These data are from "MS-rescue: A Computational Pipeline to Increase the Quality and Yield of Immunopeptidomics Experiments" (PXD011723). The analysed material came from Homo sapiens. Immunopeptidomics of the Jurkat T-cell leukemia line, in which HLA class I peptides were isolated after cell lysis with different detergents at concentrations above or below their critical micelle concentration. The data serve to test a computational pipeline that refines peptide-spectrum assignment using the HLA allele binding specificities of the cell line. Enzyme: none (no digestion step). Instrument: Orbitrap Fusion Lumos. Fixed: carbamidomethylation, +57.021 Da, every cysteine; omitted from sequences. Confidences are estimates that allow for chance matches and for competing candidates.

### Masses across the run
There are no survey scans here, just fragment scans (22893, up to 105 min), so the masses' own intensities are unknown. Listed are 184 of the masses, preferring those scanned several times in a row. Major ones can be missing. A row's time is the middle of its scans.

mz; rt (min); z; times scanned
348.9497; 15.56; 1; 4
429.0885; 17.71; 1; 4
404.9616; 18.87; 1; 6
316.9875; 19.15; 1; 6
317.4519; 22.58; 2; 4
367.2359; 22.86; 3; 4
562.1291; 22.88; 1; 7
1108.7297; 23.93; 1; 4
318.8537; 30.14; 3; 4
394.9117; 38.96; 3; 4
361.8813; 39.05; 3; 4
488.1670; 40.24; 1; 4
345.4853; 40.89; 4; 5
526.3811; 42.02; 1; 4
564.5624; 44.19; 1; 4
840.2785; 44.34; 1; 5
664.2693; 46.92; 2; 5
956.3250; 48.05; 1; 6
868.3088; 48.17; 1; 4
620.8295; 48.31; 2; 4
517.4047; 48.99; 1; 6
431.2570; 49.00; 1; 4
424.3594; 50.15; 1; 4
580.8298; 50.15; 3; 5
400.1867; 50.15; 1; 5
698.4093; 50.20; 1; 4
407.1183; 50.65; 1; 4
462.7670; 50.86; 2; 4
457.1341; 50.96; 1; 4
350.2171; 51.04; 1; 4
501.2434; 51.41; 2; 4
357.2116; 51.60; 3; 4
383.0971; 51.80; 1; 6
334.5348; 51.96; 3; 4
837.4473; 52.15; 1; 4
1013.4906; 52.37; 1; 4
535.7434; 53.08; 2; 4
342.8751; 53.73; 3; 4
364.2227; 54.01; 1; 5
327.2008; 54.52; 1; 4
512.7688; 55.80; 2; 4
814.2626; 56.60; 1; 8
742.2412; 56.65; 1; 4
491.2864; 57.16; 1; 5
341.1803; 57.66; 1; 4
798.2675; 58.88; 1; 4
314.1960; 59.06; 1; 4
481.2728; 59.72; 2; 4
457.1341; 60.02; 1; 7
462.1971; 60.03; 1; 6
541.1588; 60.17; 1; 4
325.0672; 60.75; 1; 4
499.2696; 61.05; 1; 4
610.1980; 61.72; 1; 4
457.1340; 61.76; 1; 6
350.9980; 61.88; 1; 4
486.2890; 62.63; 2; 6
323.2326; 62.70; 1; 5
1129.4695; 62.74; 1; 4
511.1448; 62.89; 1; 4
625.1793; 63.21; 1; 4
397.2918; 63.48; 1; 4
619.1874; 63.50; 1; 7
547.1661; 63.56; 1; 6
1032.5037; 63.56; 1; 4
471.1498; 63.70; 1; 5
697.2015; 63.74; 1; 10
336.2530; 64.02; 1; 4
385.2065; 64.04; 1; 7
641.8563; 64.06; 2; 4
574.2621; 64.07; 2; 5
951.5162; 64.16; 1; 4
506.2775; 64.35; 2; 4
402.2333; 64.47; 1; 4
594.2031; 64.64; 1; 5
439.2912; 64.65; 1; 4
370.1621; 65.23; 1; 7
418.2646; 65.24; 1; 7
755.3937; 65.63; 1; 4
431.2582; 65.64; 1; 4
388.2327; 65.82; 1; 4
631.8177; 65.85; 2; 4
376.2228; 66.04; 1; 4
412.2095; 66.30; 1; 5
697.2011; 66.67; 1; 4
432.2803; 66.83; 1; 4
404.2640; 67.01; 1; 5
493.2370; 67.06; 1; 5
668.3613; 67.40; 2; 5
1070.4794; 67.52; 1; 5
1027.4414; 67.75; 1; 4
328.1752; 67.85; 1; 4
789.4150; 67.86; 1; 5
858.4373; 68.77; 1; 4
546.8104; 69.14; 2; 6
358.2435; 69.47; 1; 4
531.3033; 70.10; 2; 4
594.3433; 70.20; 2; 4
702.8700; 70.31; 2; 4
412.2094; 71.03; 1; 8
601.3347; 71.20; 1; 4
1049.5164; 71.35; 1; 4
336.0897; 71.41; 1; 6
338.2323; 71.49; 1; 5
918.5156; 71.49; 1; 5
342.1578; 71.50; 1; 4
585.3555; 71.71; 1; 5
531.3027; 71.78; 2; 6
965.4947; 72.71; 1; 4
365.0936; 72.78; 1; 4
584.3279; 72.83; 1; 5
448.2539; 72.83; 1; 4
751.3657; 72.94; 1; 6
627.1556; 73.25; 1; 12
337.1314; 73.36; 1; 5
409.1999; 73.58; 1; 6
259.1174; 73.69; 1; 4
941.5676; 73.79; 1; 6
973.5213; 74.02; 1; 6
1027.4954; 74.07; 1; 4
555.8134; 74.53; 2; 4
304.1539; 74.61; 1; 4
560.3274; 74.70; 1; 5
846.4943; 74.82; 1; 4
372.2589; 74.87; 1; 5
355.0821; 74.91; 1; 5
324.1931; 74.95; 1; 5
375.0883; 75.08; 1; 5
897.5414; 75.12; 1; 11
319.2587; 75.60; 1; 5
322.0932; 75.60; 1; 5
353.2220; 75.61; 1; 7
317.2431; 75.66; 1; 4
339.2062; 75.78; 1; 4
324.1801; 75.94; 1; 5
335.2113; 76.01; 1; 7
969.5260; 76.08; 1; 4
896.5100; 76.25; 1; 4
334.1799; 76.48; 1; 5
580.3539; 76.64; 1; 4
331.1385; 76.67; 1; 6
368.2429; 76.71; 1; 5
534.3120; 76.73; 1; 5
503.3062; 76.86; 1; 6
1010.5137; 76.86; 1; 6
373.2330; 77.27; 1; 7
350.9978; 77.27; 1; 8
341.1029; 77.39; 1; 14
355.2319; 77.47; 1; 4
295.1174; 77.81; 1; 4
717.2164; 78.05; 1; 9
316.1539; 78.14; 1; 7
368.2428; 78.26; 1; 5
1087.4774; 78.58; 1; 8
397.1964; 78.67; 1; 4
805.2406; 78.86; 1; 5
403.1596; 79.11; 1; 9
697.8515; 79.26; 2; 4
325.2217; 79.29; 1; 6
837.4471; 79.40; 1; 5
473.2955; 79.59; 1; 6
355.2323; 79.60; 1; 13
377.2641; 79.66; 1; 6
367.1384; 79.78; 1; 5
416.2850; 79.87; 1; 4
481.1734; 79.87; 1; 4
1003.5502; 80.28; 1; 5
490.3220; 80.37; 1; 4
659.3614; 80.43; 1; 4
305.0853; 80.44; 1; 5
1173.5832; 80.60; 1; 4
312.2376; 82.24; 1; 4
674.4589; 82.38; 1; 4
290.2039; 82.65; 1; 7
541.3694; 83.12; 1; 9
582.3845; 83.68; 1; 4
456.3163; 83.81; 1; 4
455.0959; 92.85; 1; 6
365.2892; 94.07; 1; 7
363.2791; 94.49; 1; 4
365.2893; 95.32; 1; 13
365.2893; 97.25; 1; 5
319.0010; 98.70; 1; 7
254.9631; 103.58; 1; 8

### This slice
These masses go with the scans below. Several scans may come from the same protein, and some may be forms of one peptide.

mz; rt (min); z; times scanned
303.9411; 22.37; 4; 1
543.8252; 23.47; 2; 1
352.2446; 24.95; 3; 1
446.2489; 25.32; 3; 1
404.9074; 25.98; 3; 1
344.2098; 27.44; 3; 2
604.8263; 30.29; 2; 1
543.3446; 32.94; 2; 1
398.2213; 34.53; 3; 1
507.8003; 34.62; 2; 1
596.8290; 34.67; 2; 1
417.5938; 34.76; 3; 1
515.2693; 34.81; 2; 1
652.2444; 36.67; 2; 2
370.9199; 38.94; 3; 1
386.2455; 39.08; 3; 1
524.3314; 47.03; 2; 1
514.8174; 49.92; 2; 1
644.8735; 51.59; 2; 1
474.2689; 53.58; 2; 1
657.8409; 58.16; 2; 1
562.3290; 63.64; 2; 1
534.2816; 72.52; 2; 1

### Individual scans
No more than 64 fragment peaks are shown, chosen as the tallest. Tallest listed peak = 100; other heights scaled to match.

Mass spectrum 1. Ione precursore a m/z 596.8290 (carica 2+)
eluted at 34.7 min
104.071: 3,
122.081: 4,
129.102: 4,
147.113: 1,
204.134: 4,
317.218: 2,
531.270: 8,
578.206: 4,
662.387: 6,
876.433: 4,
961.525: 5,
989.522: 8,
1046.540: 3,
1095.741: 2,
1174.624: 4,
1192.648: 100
Annotation: 147.113 y1 +K; 204.134 y2 +G; 317.218 y3 +L; 662.387 y6 +PTF; 531.270 b4; 876.433 b7 +PTF; 989.522 b8 +L; 1046.540 b9 +G; 129.102 y1-H2O; 961.525 a8; 1192.648 precursor
Assignment: RMKDPTFLGK
Est. probability: 0.90
Source protein: Protein TASOR 2 (TASOR2, Q5VWN6)

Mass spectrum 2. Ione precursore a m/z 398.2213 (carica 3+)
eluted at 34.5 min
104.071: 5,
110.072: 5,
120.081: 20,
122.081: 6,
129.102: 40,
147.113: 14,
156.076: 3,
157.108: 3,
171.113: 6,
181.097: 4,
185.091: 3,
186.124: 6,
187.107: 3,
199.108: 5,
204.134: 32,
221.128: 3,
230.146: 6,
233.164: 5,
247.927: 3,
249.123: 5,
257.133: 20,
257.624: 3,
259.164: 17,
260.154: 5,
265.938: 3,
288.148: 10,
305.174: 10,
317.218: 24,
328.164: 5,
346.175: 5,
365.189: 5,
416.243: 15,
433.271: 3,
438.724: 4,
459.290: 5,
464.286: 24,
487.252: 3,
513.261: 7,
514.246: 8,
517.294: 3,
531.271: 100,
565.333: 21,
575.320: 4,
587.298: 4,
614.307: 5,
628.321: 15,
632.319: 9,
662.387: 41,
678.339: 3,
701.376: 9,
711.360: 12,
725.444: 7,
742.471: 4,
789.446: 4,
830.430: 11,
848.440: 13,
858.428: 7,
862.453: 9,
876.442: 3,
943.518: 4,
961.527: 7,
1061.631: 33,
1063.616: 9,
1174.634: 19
Same neutral mass as scan 1, in a different charge state and at about the same time. Shared peaks include scan 1's b4, b7, y1, y2, y3 and y6.
Annotation: 147.113 y1 +K; 204.134 y2 +G; 317.218 y3 +L; 464.286 y4 +F; 565.333 y5 +T; 662.387 y6 +P; 288.148 b2 +RM; 416.243 b3 +K; 531.271 b4 +D; 628.321 b5 +P; 365.189 b6++ +T; 876.442 b7 +F; 438.724 b7++; 129.102 y1-H2O; 186.124 y2-H2O; 187.107 y2-NH3; 513.261 b4-H2O; 514.246 b4-NH3; 257.133 b4-H2O++; 257.624 b4-NH3++; 711.360 b6-H2O; 858.428 b7-H2O; 260.154 a2; 848.440 a7; 171.113 internal-LG; 181.097 internal-PT-H2O; 199.108 internal-PT; 221.128 internal-TF-CO; 249.123 internal-TF; 328.164 internal-PTF-H2O; 346.175 internal-PTF; 120.081 F immonium
Assignment: RMKDPTFLGK
Est. probability: 0.99
Source protein: Protein TASOR 2 (TASOR2, Q5VWN6)

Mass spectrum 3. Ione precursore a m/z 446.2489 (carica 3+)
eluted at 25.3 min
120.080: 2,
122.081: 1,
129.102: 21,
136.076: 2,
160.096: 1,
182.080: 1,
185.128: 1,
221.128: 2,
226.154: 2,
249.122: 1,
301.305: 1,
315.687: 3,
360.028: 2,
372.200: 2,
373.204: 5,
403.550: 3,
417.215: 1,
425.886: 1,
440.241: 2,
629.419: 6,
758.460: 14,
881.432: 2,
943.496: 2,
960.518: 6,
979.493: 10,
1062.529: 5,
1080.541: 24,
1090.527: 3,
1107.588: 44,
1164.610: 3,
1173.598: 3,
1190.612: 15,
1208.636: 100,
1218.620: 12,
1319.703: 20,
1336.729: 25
Annotation: 629.419 y5; 758.460 y6 +E; 960.518 y8 +SD; 1107.588 y9 +F; 1208.636 y10 +T; 403.550 y10+++; 129.102 y1-H2O; 943.496 y8-NH3; 1173.598 b10-NH3; 440.241 precursor-H2O+++; 1336.729 precursor; 221.128 internal-TF-CO; 249.122 internal-TF; 120.080 F immonium
Assignment: KTFSDEGRLRK
Est. probability: 0.99
Source protein: Zinc finger and BTB domain-containing protein 14 (ZBTB14, O43829)

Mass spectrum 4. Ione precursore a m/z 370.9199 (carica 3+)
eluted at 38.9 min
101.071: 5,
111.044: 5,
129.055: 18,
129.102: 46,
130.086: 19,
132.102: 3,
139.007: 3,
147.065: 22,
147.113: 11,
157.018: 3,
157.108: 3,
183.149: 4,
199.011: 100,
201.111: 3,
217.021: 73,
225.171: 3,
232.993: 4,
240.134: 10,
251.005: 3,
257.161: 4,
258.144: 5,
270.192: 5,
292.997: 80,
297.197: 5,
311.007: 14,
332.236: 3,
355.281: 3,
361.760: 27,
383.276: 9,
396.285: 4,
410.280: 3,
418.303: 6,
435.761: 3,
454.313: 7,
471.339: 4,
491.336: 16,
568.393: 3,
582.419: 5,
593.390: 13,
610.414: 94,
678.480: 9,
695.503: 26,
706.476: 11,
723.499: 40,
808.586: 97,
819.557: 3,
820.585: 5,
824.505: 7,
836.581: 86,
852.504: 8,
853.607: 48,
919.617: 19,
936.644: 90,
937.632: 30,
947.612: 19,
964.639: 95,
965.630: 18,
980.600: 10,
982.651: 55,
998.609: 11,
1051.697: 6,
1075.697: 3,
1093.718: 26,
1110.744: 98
Annotation: 147.113 y1 +K; 270.192 b2 +RL; 383.276 b3 +L; 454.313 b4 +A; 610.414 b5 +R; 723.499 b6 +I; 836.581 b7 +L; 964.639 b8 +Q; 129.102 y1-H2O; 130.086 y1-NH3; 257.161 y2-H2O; 258.144 y2-NH3; 593.390 b5-NH3; 297.197 b5-NH3++; 706.476 b6-NH3; 819.557 b7-NH3; 410.280 b7-NH3++; 947.612 b8-NH3; 355.281 a3; 582.419 a5; 695.503 a6; 808.586 a7; 936.644 a8; 1110.744 precursor; 101.071 Q immonium
Assignment: RLLARILQK
Est. probability: 0.99
Source protein: SRR1-like protein (SRRD, Q9UH36)

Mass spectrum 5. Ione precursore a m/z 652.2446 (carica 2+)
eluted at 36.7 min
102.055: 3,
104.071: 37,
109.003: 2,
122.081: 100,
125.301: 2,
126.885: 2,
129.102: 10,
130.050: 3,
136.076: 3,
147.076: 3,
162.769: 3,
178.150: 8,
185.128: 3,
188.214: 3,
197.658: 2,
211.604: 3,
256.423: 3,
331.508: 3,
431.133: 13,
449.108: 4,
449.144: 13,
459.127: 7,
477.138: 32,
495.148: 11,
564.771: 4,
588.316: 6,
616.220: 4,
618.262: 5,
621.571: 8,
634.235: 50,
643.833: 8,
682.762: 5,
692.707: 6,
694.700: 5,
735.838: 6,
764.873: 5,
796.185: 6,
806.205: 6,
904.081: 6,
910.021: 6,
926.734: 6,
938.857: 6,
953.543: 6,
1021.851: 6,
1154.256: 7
Annotation: -
Assignment: unidentified

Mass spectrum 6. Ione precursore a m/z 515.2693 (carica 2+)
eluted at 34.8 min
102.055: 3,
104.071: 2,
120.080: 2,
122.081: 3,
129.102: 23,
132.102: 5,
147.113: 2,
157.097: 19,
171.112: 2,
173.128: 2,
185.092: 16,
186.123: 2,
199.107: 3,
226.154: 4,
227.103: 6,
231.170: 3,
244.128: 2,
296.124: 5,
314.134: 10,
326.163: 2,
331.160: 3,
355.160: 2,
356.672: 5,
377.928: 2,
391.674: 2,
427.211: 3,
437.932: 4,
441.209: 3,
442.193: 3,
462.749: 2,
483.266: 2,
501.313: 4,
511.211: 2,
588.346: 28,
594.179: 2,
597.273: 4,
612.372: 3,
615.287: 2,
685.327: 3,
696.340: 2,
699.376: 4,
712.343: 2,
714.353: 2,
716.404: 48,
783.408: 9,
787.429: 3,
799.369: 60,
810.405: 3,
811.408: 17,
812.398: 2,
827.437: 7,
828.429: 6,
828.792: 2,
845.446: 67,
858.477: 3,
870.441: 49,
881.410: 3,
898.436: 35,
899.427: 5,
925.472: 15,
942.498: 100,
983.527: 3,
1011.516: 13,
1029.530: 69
Annotation: 132.102 y1 +L; 231.170 y2 +V; 501.313 y4 +RN; 588.346 y5 +S; 716.404 y6 +Q; 845.446 y7 +E; 942.498 y8 +P; 185.092 b2 +SP; 314.134 b3 +E; 442.193 b4 +Q; 685.327 b6 +SR; 799.369 b7 +N; 898.436 b8 +V; 699.376 y6-NH3; 827.437 y7-H2O; 925.472 y8-NH3; 462.749 y8-H2O++; 296.124 b3-H2O; 511.211 b5-H2O; 391.674 b7-NH3++; 881.410 b8-NH3; 441.209 b8-NH3++; 157.097 a2; 870.441 a8; 1029.530 precursor; 199.107 internal-PE-CO; 227.103 internal-PE; 355.160 internal-PEQ; 102.055 E immonium
Assignment: SPEQSRNVL
Est. probability: 0.99
Source protein: Chromosome alignment-maintaining phosphoprotein 1 (CHAMP1, Q96JM3)

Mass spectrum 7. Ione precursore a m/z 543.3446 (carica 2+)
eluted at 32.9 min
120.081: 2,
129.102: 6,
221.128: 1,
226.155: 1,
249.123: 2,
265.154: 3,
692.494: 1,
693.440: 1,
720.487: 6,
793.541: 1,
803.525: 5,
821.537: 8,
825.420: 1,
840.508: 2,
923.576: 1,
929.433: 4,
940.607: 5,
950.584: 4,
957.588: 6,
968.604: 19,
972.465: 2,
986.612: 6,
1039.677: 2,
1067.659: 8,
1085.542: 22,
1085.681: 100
Annotation: 265.154 y2 +FV; 957.588 y8; 226.155 b2 +KP; 720.487 b6; 821.537 b7 +T; 968.604 b8 +F; 803.525 b7-H2O; 950.584 b8-H2O; 692.494 a6; 793.541 a7; 940.607 a8; 1085.681 precursor; 693.440 internal-PRKPIT; 120.081 F immonium
Assignment: KPRKPITFV
Est. probability: 0.99
Source protein: RNA N(6)-adenosine-methyltransferase METTL16 (METTL16, Q86W50)

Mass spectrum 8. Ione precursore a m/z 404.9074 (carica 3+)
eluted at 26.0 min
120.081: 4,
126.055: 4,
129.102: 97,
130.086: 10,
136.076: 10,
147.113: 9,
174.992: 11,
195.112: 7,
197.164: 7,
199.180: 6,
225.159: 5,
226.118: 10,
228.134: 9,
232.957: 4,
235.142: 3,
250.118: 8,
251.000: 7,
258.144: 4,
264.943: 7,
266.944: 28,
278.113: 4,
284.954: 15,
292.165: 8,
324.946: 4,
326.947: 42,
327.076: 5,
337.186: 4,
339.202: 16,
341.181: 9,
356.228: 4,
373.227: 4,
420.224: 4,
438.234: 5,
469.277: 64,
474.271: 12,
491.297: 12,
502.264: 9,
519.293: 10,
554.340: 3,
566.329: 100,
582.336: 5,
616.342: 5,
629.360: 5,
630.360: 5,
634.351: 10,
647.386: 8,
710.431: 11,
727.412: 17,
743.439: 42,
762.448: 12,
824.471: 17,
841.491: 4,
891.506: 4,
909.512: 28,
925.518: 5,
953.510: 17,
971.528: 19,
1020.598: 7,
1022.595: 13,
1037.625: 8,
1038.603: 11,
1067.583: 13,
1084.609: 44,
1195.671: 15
Annotation: 147.113 y1 +K; 469.277 y4 +PPQ; 235.142 y4++; 566.329 y5 +P; 971.528 y8 +NYK; 1084.609 y9 +L; 356.228 b3 +KLN; 519.293 b4 +Y; 647.386 b5 +K; 841.491 b7 +PP; 129.102 y1-H2O; 130.086 y1-NH3; 258.144 y2-NH3; 1067.583 y9-NH3; 225.159 b2-NH3; 339.202 b3-NH3; 502.264 b4-NH3; 630.360 b5-NH3; 727.412 b6-NH3; 824.471 b7-NH3; 491.297 a4; 195.112 internal-PP; 226.118 internal-PQ; 228.134 internal-LN; 250.118 internal-NY-CO; 278.113 internal-NY; 292.165 internal-YK; 420.224 internal-PPPQ; 136.076 Y immonium
Assignment: KLNYKPPPQK
Est. probability: 0.99
Source protein: Rho GDP-dissociation inhibitor 2 (ARHGDIB, P52566)

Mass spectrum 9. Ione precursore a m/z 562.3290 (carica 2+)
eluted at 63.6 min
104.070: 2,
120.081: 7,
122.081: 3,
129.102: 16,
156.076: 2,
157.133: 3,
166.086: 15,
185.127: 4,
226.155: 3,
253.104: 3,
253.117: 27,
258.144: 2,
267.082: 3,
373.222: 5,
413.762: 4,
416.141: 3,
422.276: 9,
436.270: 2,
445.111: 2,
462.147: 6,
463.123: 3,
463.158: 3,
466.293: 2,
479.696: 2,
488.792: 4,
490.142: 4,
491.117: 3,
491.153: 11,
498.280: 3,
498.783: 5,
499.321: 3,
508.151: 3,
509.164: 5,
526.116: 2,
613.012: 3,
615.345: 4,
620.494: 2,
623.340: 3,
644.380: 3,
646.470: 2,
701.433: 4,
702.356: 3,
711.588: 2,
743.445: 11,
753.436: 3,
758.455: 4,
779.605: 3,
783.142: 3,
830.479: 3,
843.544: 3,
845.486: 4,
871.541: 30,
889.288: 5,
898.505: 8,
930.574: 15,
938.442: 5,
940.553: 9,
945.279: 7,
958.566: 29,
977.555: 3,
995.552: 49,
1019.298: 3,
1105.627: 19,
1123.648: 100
Annotation: 166.086 y1 +F; 253.117 y2 +S; 623.340 y6; 898.505 y8 +FK; 995.552 y9 +P; 498.280 y9++; 226.155 b2 +KP; 373.222 b3 +F; 701.433 b6 +KLS; 758.455 b7 +G; 871.541 b8 +L; 436.270 b8++; 958.566 b9 +S; 977.555 y9-H2O; 940.553 b9-H2O; 843.544 a8; 930.574 a9; 1123.648 precursor; 258.144 internal-LSG; 120.081 F immonium
Assignment: KPFKLSGLSF
Est. probability: 0.99
Source protein: MARCKS-related protein (MARCKSL1, P49006)

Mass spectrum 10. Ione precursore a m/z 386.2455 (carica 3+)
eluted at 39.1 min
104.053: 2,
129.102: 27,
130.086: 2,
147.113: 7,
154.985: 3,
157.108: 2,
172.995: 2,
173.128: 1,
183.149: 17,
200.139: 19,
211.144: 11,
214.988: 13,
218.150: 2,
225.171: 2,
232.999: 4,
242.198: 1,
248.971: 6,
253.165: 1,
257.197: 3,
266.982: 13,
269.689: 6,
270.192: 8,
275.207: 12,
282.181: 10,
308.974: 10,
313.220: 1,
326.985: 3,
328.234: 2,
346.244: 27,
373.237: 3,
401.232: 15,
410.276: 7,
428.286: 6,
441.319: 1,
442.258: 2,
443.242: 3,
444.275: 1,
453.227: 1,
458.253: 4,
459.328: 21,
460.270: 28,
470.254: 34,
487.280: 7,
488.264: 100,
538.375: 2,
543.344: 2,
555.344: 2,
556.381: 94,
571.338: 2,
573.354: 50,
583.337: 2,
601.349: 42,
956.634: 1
Annotation: 147.113 y1 +K; 275.207 y2 +K; 346.244 y3 +A; 459.328 y4 +I; 556.381 y5 +P; 444.275 y8++ +MSL; 270.192 b2 +RL; 401.232 b3 +M; 488.264 b4 +S; 601.349 b5 +L; 129.102 y1-H2O; 130.086 y1-NH3; 257.197 y2-H2O; 328.234 y3-H2O; 441.319 y4-H2O; 253.165 b2-NH3; 470.254 b4-H2O; 583.337 b5-H2O; 242.198 a2; 373.237 a3; 460.270 a4; 573.354 a5; 183.149 internal-LP-CO; 200.139 internal-AK; 211.144 internal-LP; 282.181 internal-PIA; 410.276 internal-PIAK; 104.053 M immonium
Assignment: RLMSLPIAKK
Est. probability: 0.99
Source protein: Bombesin receptor-activated protein C6orf89 (C6orf89, Q6UWU4)

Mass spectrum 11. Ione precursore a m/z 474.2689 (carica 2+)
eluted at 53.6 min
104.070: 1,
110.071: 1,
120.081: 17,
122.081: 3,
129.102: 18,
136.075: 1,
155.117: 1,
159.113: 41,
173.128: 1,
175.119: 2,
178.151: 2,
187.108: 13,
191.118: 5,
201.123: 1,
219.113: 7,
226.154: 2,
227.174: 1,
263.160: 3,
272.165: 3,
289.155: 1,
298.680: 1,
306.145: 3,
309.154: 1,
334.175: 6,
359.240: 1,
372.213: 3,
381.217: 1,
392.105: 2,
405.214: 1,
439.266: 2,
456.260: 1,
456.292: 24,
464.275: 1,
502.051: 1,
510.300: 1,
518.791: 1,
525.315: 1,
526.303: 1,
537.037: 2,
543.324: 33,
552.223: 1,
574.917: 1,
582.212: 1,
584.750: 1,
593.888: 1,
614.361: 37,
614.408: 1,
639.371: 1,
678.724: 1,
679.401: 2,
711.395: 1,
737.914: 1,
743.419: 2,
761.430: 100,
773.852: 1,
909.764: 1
Annotation: 175.119 y1 +R; 359.240 y3 +AL; 456.292 y4 +P; 543.324 y5 +S; 272.165 y5++; 614.361 y6 +A; 761.430 y7 +F; 381.217 y7++; 187.108 b2 +SV; 334.175 b3 +F; 405.214 b4 +A; 439.266 y4-NH3; 525.315 y5-H2O; 526.303 y5-NH3; 263.160 y5-H2O++; 298.680 y6-H2O++; 743.419 y7-H2O; 372.213 y7-H2O++; 159.113 a2; 191.118 internal-FA-CO; 219.113 internal-FA; 306.145 internal-FAS; 120.081 F immonium
Assignment: SVFASPALR
Est. probability: 0.99
Source protein: Ubiquitin-associated and SH3 domain-containing protein A (UBASH3A, P57075)

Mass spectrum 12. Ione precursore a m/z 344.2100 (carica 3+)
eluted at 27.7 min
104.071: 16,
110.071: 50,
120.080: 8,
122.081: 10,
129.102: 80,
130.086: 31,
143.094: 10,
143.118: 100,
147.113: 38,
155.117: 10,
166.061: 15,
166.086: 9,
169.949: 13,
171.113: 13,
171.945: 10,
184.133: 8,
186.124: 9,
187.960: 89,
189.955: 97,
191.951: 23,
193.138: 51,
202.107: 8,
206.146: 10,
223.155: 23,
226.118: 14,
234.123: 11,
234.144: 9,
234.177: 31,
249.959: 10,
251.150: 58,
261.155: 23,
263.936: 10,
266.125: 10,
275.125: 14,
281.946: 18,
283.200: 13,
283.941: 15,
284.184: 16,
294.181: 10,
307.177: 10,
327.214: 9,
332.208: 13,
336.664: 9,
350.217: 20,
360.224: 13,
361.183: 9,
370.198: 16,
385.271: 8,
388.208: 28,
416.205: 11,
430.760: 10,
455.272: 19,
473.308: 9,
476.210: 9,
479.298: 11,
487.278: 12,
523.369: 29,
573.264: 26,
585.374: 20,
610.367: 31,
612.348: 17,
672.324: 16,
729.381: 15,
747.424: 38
Annotation: 147.113 y1 +K; 261.155 y2 +N; 360.224 y3 +V; 473.308 y4 +L; 610.367 y5 +H; 747.424 y6 +H; 430.760 y7++ +L; 171.113 b2 +AV; 129.102 y1-H2O; 130.086 y1-NH3; 143.118 a2; 350.217 internal-VLH; 388.208 internal-LHH; 487.278 internal-VLHH; 110.071 H immonium
Assignment: AVLHHLVNK
Est. probability: 0.99
Source protein: Chromosome alignment-maintaining phosphoprotein 1 (CHAMP1, Q96JM3)

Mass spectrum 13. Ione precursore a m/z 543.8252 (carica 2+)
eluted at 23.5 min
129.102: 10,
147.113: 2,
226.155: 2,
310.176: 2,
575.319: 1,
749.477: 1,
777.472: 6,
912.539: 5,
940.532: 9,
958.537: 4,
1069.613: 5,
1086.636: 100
Annotation: 147.113 y1 +K; 310.176 y2 +Y; 575.319 y5 +PPA; 958.537 y8 +VRQ; 777.472 b7; 940.532 b8 +Y; 129.102 y1-H2O; 749.477 a7; 912.539 a8; 1086.636 precursor
Assignment: KVRQPPAYK
Est. probability: 0.98
Source protein: SCL-interrupting locus protein (STIL, Q15468)

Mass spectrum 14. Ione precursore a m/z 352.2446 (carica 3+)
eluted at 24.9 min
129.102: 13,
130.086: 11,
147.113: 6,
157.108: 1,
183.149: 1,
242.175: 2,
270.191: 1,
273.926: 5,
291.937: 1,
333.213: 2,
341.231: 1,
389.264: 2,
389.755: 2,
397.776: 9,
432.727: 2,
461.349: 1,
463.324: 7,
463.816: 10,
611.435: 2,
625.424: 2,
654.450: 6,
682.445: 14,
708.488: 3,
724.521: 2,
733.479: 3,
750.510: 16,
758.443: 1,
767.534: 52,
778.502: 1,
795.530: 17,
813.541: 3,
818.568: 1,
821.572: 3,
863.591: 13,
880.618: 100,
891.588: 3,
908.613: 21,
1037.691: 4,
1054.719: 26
Annotation: -
Assignment: unidentified

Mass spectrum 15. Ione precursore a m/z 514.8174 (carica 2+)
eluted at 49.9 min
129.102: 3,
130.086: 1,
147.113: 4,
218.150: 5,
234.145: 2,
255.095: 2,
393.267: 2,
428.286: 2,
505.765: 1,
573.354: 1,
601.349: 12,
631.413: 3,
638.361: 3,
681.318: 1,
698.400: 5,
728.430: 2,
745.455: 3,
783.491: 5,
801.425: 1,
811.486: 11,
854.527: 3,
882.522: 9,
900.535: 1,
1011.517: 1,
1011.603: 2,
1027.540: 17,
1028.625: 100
Compared with scan 10, this peptide measures about 128.09 Da lighter. Recurring here: that scan's b5 and y1. Shifted by that mass: that scan's y3 to 218.150 (y2 here), y5 to 428.286 (y4 here).
Annotation: 147.113 y1 +K; 218.150 y2 +A; 428.286 y4 +PI; 601.349 b5; 698.400 b6 +P; 811.486 b7 +I; 882.522 b8 +A; 129.102 y1-H2O; 130.086 y1-NH3; 573.354 a5; 783.491 a7; 854.527 a8; 1028.625 precursor
Assignment: RLMSLPIAK
Est. probability: 0.99
Source protein: Bombesin receptor-activated protein C6orf89 (C6orf89, Q6UWU4)

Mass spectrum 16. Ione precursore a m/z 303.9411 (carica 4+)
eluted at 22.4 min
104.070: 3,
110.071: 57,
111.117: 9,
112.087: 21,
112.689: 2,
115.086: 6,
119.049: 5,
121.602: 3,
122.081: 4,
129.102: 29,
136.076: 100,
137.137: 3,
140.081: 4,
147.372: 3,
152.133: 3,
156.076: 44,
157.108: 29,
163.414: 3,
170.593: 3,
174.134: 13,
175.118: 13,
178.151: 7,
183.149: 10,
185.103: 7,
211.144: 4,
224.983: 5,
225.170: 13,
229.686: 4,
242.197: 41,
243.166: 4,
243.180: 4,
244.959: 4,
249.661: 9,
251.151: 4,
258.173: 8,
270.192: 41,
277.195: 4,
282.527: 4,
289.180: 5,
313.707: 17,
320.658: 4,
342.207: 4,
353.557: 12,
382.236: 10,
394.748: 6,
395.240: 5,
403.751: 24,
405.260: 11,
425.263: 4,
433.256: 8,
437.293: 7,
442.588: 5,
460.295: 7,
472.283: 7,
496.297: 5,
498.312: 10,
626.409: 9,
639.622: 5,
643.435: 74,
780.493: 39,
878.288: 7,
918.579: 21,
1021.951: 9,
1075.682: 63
Annotation: 156.076 y1 +H; 425.263 y3 +LR; 496.297 y4 +A; 780.493 y6 +KR; 472.283 y7++ +Y; 270.192 b2 +RL; 433.256 b3 +Y; 394.748 b6++ +KRA; 382.236 y6-NH3++; 242.197 a2; 405.260 a3; 110.071 H immonium; 112.087 R-NH3 immonium; 136.076 Y immonium
Assignment: RLYKRALRH
Est. probability: 0.99
Source protein: NADH dehydrogenase [ubiquinone] 1 beta subcomplex subunit 9 (NDUFB9, Q9Y6M9)

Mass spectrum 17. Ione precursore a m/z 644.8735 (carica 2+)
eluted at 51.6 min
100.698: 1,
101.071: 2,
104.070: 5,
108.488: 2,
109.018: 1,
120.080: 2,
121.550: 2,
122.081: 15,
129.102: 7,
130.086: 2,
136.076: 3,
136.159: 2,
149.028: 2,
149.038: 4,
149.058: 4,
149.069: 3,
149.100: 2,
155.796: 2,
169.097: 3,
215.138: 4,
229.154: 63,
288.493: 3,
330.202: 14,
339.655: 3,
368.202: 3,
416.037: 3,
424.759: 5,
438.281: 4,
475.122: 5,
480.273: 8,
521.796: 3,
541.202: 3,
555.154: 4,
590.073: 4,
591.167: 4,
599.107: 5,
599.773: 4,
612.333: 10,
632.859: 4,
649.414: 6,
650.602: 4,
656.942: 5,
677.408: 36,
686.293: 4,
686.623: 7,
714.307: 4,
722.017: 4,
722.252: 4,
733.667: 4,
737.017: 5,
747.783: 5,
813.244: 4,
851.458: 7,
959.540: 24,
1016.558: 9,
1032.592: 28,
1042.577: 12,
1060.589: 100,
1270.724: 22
Annotation: 229.154 y2 +PL; 330.202 y3 +T; 612.333 y6 +PGQ; 851.458 y9 +PAA; 169.097 b2 +AP; 438.281 b4 +LR; 677.408 b7 +PAA; 959.540 b10 +PGQ; 480.273 b10++; 1060.589 b11 +T; 1042.577 b11-H2O; 521.796 b11-H2O++; 649.414 a7; 1032.592 a11; 101.071 Q immonium
Assignment: APLRPAAPGQTPL
Est. probability: 0.90
Source protein: Proline-rich nuclear receptor coactivator 1 (PNRC1, Q12796)

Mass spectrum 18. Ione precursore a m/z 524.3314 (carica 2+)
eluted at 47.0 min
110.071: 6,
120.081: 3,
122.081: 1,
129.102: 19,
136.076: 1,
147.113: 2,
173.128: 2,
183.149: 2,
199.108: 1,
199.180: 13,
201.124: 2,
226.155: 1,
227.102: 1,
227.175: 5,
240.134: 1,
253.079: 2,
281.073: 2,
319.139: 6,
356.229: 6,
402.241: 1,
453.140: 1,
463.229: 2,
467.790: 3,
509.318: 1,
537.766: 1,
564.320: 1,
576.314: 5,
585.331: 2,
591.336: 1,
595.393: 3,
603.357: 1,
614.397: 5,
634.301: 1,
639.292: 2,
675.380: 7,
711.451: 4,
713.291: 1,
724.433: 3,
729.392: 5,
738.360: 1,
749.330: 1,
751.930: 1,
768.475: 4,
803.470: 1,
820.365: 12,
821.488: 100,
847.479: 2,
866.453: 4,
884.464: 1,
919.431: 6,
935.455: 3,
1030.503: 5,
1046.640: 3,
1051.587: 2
Annotation: 147.113 y1 +K; 595.393 y5; 724.433 y6 +E; 821.488 y7 +P; 467.790 y8++ +L; 227.175 b2 +LL; 129.102 y1-H2O; 803.470 y7-H2O; 402.241 y7-H2O++; 199.180 a2; 199.108 internal-PE-CO; 227.102 internal-PE; 463.229 internal-PEHV; 576.314 internal-PEHVL; 675.380 internal-PEHVLV; 110.071 H immonium
Assignment: LLPEHVLVK
Est. probability: 0.99
Source protein: F-box only protein 46 (FBXO46, Q6PJ61)
Looks chimeric with: KVADMALHY, charge 2, m/z 524.27; its peaks: 319.139 y2; 634.301 y5; 729.392 b7; 749.330 y6; 820.365 y7; 866.453 b8; 919.431 y8

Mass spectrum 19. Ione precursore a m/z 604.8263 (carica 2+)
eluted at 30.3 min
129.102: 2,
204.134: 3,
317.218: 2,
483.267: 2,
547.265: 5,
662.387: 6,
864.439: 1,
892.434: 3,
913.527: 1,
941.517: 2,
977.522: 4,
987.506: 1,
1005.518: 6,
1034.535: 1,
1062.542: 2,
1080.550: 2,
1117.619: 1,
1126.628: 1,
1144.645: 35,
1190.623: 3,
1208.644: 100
Against scan 1, this peptide measures about 15.99 Da heavier. The peaks in common include scan 1's y2, y3 and y6. Shifted by that mass: that scan's b4 to 547.265, b7 to 892.434, b8 to 1005.518, b9 to 1062.542.
Annotation: 204.134 y2 +GK; 317.218 y3 +L; 662.387 y6 +PTF; 547.265 b4; 892.434 b7 +PTF; 1005.518 b8 +L; 1062.542 b9 +G; 129.102 y1-H2O; 1034.535 y9-H2O; 483.267 b4-CH4SO; 941.517 b8-CH4SO; 987.506 b8-H2O; 864.439 a7; 977.522 a8; 1208.644 precursor
Assignment: RM(ox)KDPTFLGK
Est. probability: 0.90
Source protein: Protein TASOR 2 (TASOR2, Q5VWN6)

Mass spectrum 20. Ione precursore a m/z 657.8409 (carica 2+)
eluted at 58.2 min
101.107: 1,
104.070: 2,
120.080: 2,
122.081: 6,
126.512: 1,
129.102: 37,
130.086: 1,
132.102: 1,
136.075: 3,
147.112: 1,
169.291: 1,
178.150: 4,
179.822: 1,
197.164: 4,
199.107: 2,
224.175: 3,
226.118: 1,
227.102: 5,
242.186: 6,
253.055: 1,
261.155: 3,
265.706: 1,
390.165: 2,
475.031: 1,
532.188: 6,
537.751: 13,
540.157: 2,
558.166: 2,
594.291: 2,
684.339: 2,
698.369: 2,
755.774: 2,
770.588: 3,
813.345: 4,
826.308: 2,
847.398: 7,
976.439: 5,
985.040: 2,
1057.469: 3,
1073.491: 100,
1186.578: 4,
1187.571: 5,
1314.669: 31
Annotation: 147.112 y1 +K; 261.155 y2 +N; 684.339 y5 +FFE; 847.398 y6 +Y; 976.439 y7 +E; 1073.491 y8 +P; 1186.578 y9 +L; 242.186 b2 +KL; 129.102 y1-H2O; 130.086 y1-NH3; 224.175 b2-H2O; 101.107 a1; 1314.669 precursor; 199.107 internal-PE-CO; 227.102 internal-PE; 390.165 internal-PEY; 813.345 internal-PEYFFE; 120.080 F immonium; 136.075 Y immonium; 1187.571 y9 iso1
Assignment: KLPEYFFENK
Est. probability: 0.99
Source protein: Fanconi anemia group D2 protein (FANCD2, Q9BXW9)

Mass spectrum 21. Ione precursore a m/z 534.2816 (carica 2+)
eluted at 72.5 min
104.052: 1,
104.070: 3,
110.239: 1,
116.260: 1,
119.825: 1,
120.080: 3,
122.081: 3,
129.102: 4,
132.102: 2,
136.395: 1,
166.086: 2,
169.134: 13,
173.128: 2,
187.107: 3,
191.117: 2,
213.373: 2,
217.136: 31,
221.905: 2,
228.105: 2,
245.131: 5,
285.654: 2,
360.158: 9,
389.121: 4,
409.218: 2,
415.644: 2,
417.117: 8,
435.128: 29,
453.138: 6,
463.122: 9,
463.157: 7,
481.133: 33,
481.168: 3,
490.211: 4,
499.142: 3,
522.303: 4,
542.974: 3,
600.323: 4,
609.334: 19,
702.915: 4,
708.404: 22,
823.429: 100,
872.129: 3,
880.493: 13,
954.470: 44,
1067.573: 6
Annotation: 166.086 y1 +F; 409.218 y3 +RS; 522.303 y4 +L; 609.334 y5 +S; 708.404 y6 +V; 823.429 y7 +D; 954.470 y8 +M; 245.131 b2 +IM; 360.158 b3 +D; 217.136 a2; 187.107 internal-VS; 104.052 M immonium; 120.080 F immonium
Assignment: IMDVSLRSF
Est. probability: 0.99
Source protein: Serine-protein kinase ATM (ATM, Q13315)

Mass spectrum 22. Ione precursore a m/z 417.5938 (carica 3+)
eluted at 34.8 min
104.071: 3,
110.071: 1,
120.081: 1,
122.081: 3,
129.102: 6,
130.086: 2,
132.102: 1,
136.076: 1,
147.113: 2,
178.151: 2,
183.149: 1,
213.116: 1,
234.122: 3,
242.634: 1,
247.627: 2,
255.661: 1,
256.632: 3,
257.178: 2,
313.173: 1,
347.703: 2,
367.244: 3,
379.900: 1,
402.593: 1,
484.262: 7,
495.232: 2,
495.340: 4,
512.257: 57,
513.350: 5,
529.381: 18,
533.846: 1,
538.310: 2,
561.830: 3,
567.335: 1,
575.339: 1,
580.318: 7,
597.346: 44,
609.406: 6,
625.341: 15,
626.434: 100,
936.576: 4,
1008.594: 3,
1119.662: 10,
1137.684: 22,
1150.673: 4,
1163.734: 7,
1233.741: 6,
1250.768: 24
Annotation: 132.102 y1 +L; 529.381 y4 +LRK; 626.434 y5 +P; 533.846 y9++; 1163.734 y10 +P; 512.257 b5; 256.632 b5++; 625.341 b6 +L; 313.173 b6++; 609.406 y5-NH3; 495.232 b5-NH3; 247.627 b5-H2O++; 484.262 a5; 597.346 a6; 1250.768 precursor; 367.244 internal-PLR; 495.340 internal-PLRK; 538.310 internal-PRGNL
Assignment: SPRGNLPLRKL
Est. probability: 0.99
Source protein: Inositol-trisphosphate 3-kinase B (ITPKB, P27987)

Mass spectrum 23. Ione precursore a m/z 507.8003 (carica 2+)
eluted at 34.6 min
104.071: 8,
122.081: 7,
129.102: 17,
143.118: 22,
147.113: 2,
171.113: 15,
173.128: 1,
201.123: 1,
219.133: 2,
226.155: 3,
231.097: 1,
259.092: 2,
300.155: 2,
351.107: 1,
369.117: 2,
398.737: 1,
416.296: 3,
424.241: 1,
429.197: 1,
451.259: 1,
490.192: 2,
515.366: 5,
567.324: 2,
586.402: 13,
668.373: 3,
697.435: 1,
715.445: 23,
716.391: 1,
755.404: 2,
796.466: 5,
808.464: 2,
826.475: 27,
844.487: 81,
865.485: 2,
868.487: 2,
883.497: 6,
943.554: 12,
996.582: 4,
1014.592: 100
Annotation: 147.113 y1 +K; 416.296 y3 +RL; 515.366 y4 +V; 586.402 y5 +A; 715.445 y6 +E; 844.487 y7 +E; 943.554 y8 +V; 171.113 b2 +AV; 300.155 b3 +E; 429.197 b4 +E; 755.404 b7 +AVR; 868.487 b8 +L; 129.102 y1-H2O; 697.435 y6-H2O; 826.475 y7-H2O; 143.118 a2; 1014.592 precursor; 231.097 internal-EE-CO; 259.092 internal-EE
Assignment: AVEEAVRLK
Est. probability: 0.99
Source protein: Electron transfer flavoprotein subunit beta (ETFB, P38117)

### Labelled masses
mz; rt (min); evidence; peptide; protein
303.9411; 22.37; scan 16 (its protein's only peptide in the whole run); RLYKRALRH; NDUFB9 (rests on one peptide)
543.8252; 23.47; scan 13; KVRQPPAYK; STIL
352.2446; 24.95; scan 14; unassigned; -
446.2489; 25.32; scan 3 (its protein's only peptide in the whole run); KTFSDEGRLRK; ZBTB14 (rests on one peptide)
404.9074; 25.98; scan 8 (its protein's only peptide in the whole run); KLNYKPPPQK; ARHGDIB (rests on one peptide)
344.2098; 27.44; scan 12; AVLHHLVNK; CHAMP1
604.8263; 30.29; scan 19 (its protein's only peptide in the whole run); RM(ox)KDPTFLGK; TASOR2 (rests on one peptide)
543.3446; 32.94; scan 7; KPRKPITFV; METTL16
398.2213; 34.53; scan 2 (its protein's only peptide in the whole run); RMKDPTFLGK; TASOR2 (rests on one peptide)
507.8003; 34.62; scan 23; AVEEAVRLK; ETFB
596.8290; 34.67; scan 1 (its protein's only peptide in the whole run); RMKDPTFLGK; TASOR2 (rests on one peptide)
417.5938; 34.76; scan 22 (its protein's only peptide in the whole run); SPRGNLPLRKL; ITPKB (rests on one peptide)
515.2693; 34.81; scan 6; SPEQSRNVL; CHAMP1
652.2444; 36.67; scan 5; unassigned; -
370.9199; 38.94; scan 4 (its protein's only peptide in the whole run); RLLARILQK; SRRD (rests on one peptide)
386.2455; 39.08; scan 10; RLMSLPIAKK; C6orf89
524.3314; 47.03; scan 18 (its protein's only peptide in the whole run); LLPEHVLVK; FBXO46 (rests on one peptide)
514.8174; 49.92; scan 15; RLMSLPIAK; C6orf89
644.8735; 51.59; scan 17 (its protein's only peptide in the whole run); APLRPAAPGQTPL; PNRC1 (rests on one peptide)
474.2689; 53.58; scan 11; SVFASPALR; UBASH3A
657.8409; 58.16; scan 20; KLPEYFFENK; FANCD2
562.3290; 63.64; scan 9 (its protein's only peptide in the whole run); KPFKLSGLSF; MARCKSL1 (rests on one peptide)
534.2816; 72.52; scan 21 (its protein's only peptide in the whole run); IMDVSLRSF; ATM (rests on one peptide)

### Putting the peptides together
- Scans 6 and 12: 2 peptides of Chromosome alignment-maintaining phosphoprotein 1 (CHAMP1, Q96JM3). These scans cover residues 675-683 and 723-731 of its 812 residues.
- Scans 10 and 15: 2 peptides of Bombesin receptor-activated protein C6orf89 (C6orf89, Q6UWU4). These scans cover residues 105-114 of its 347 residues.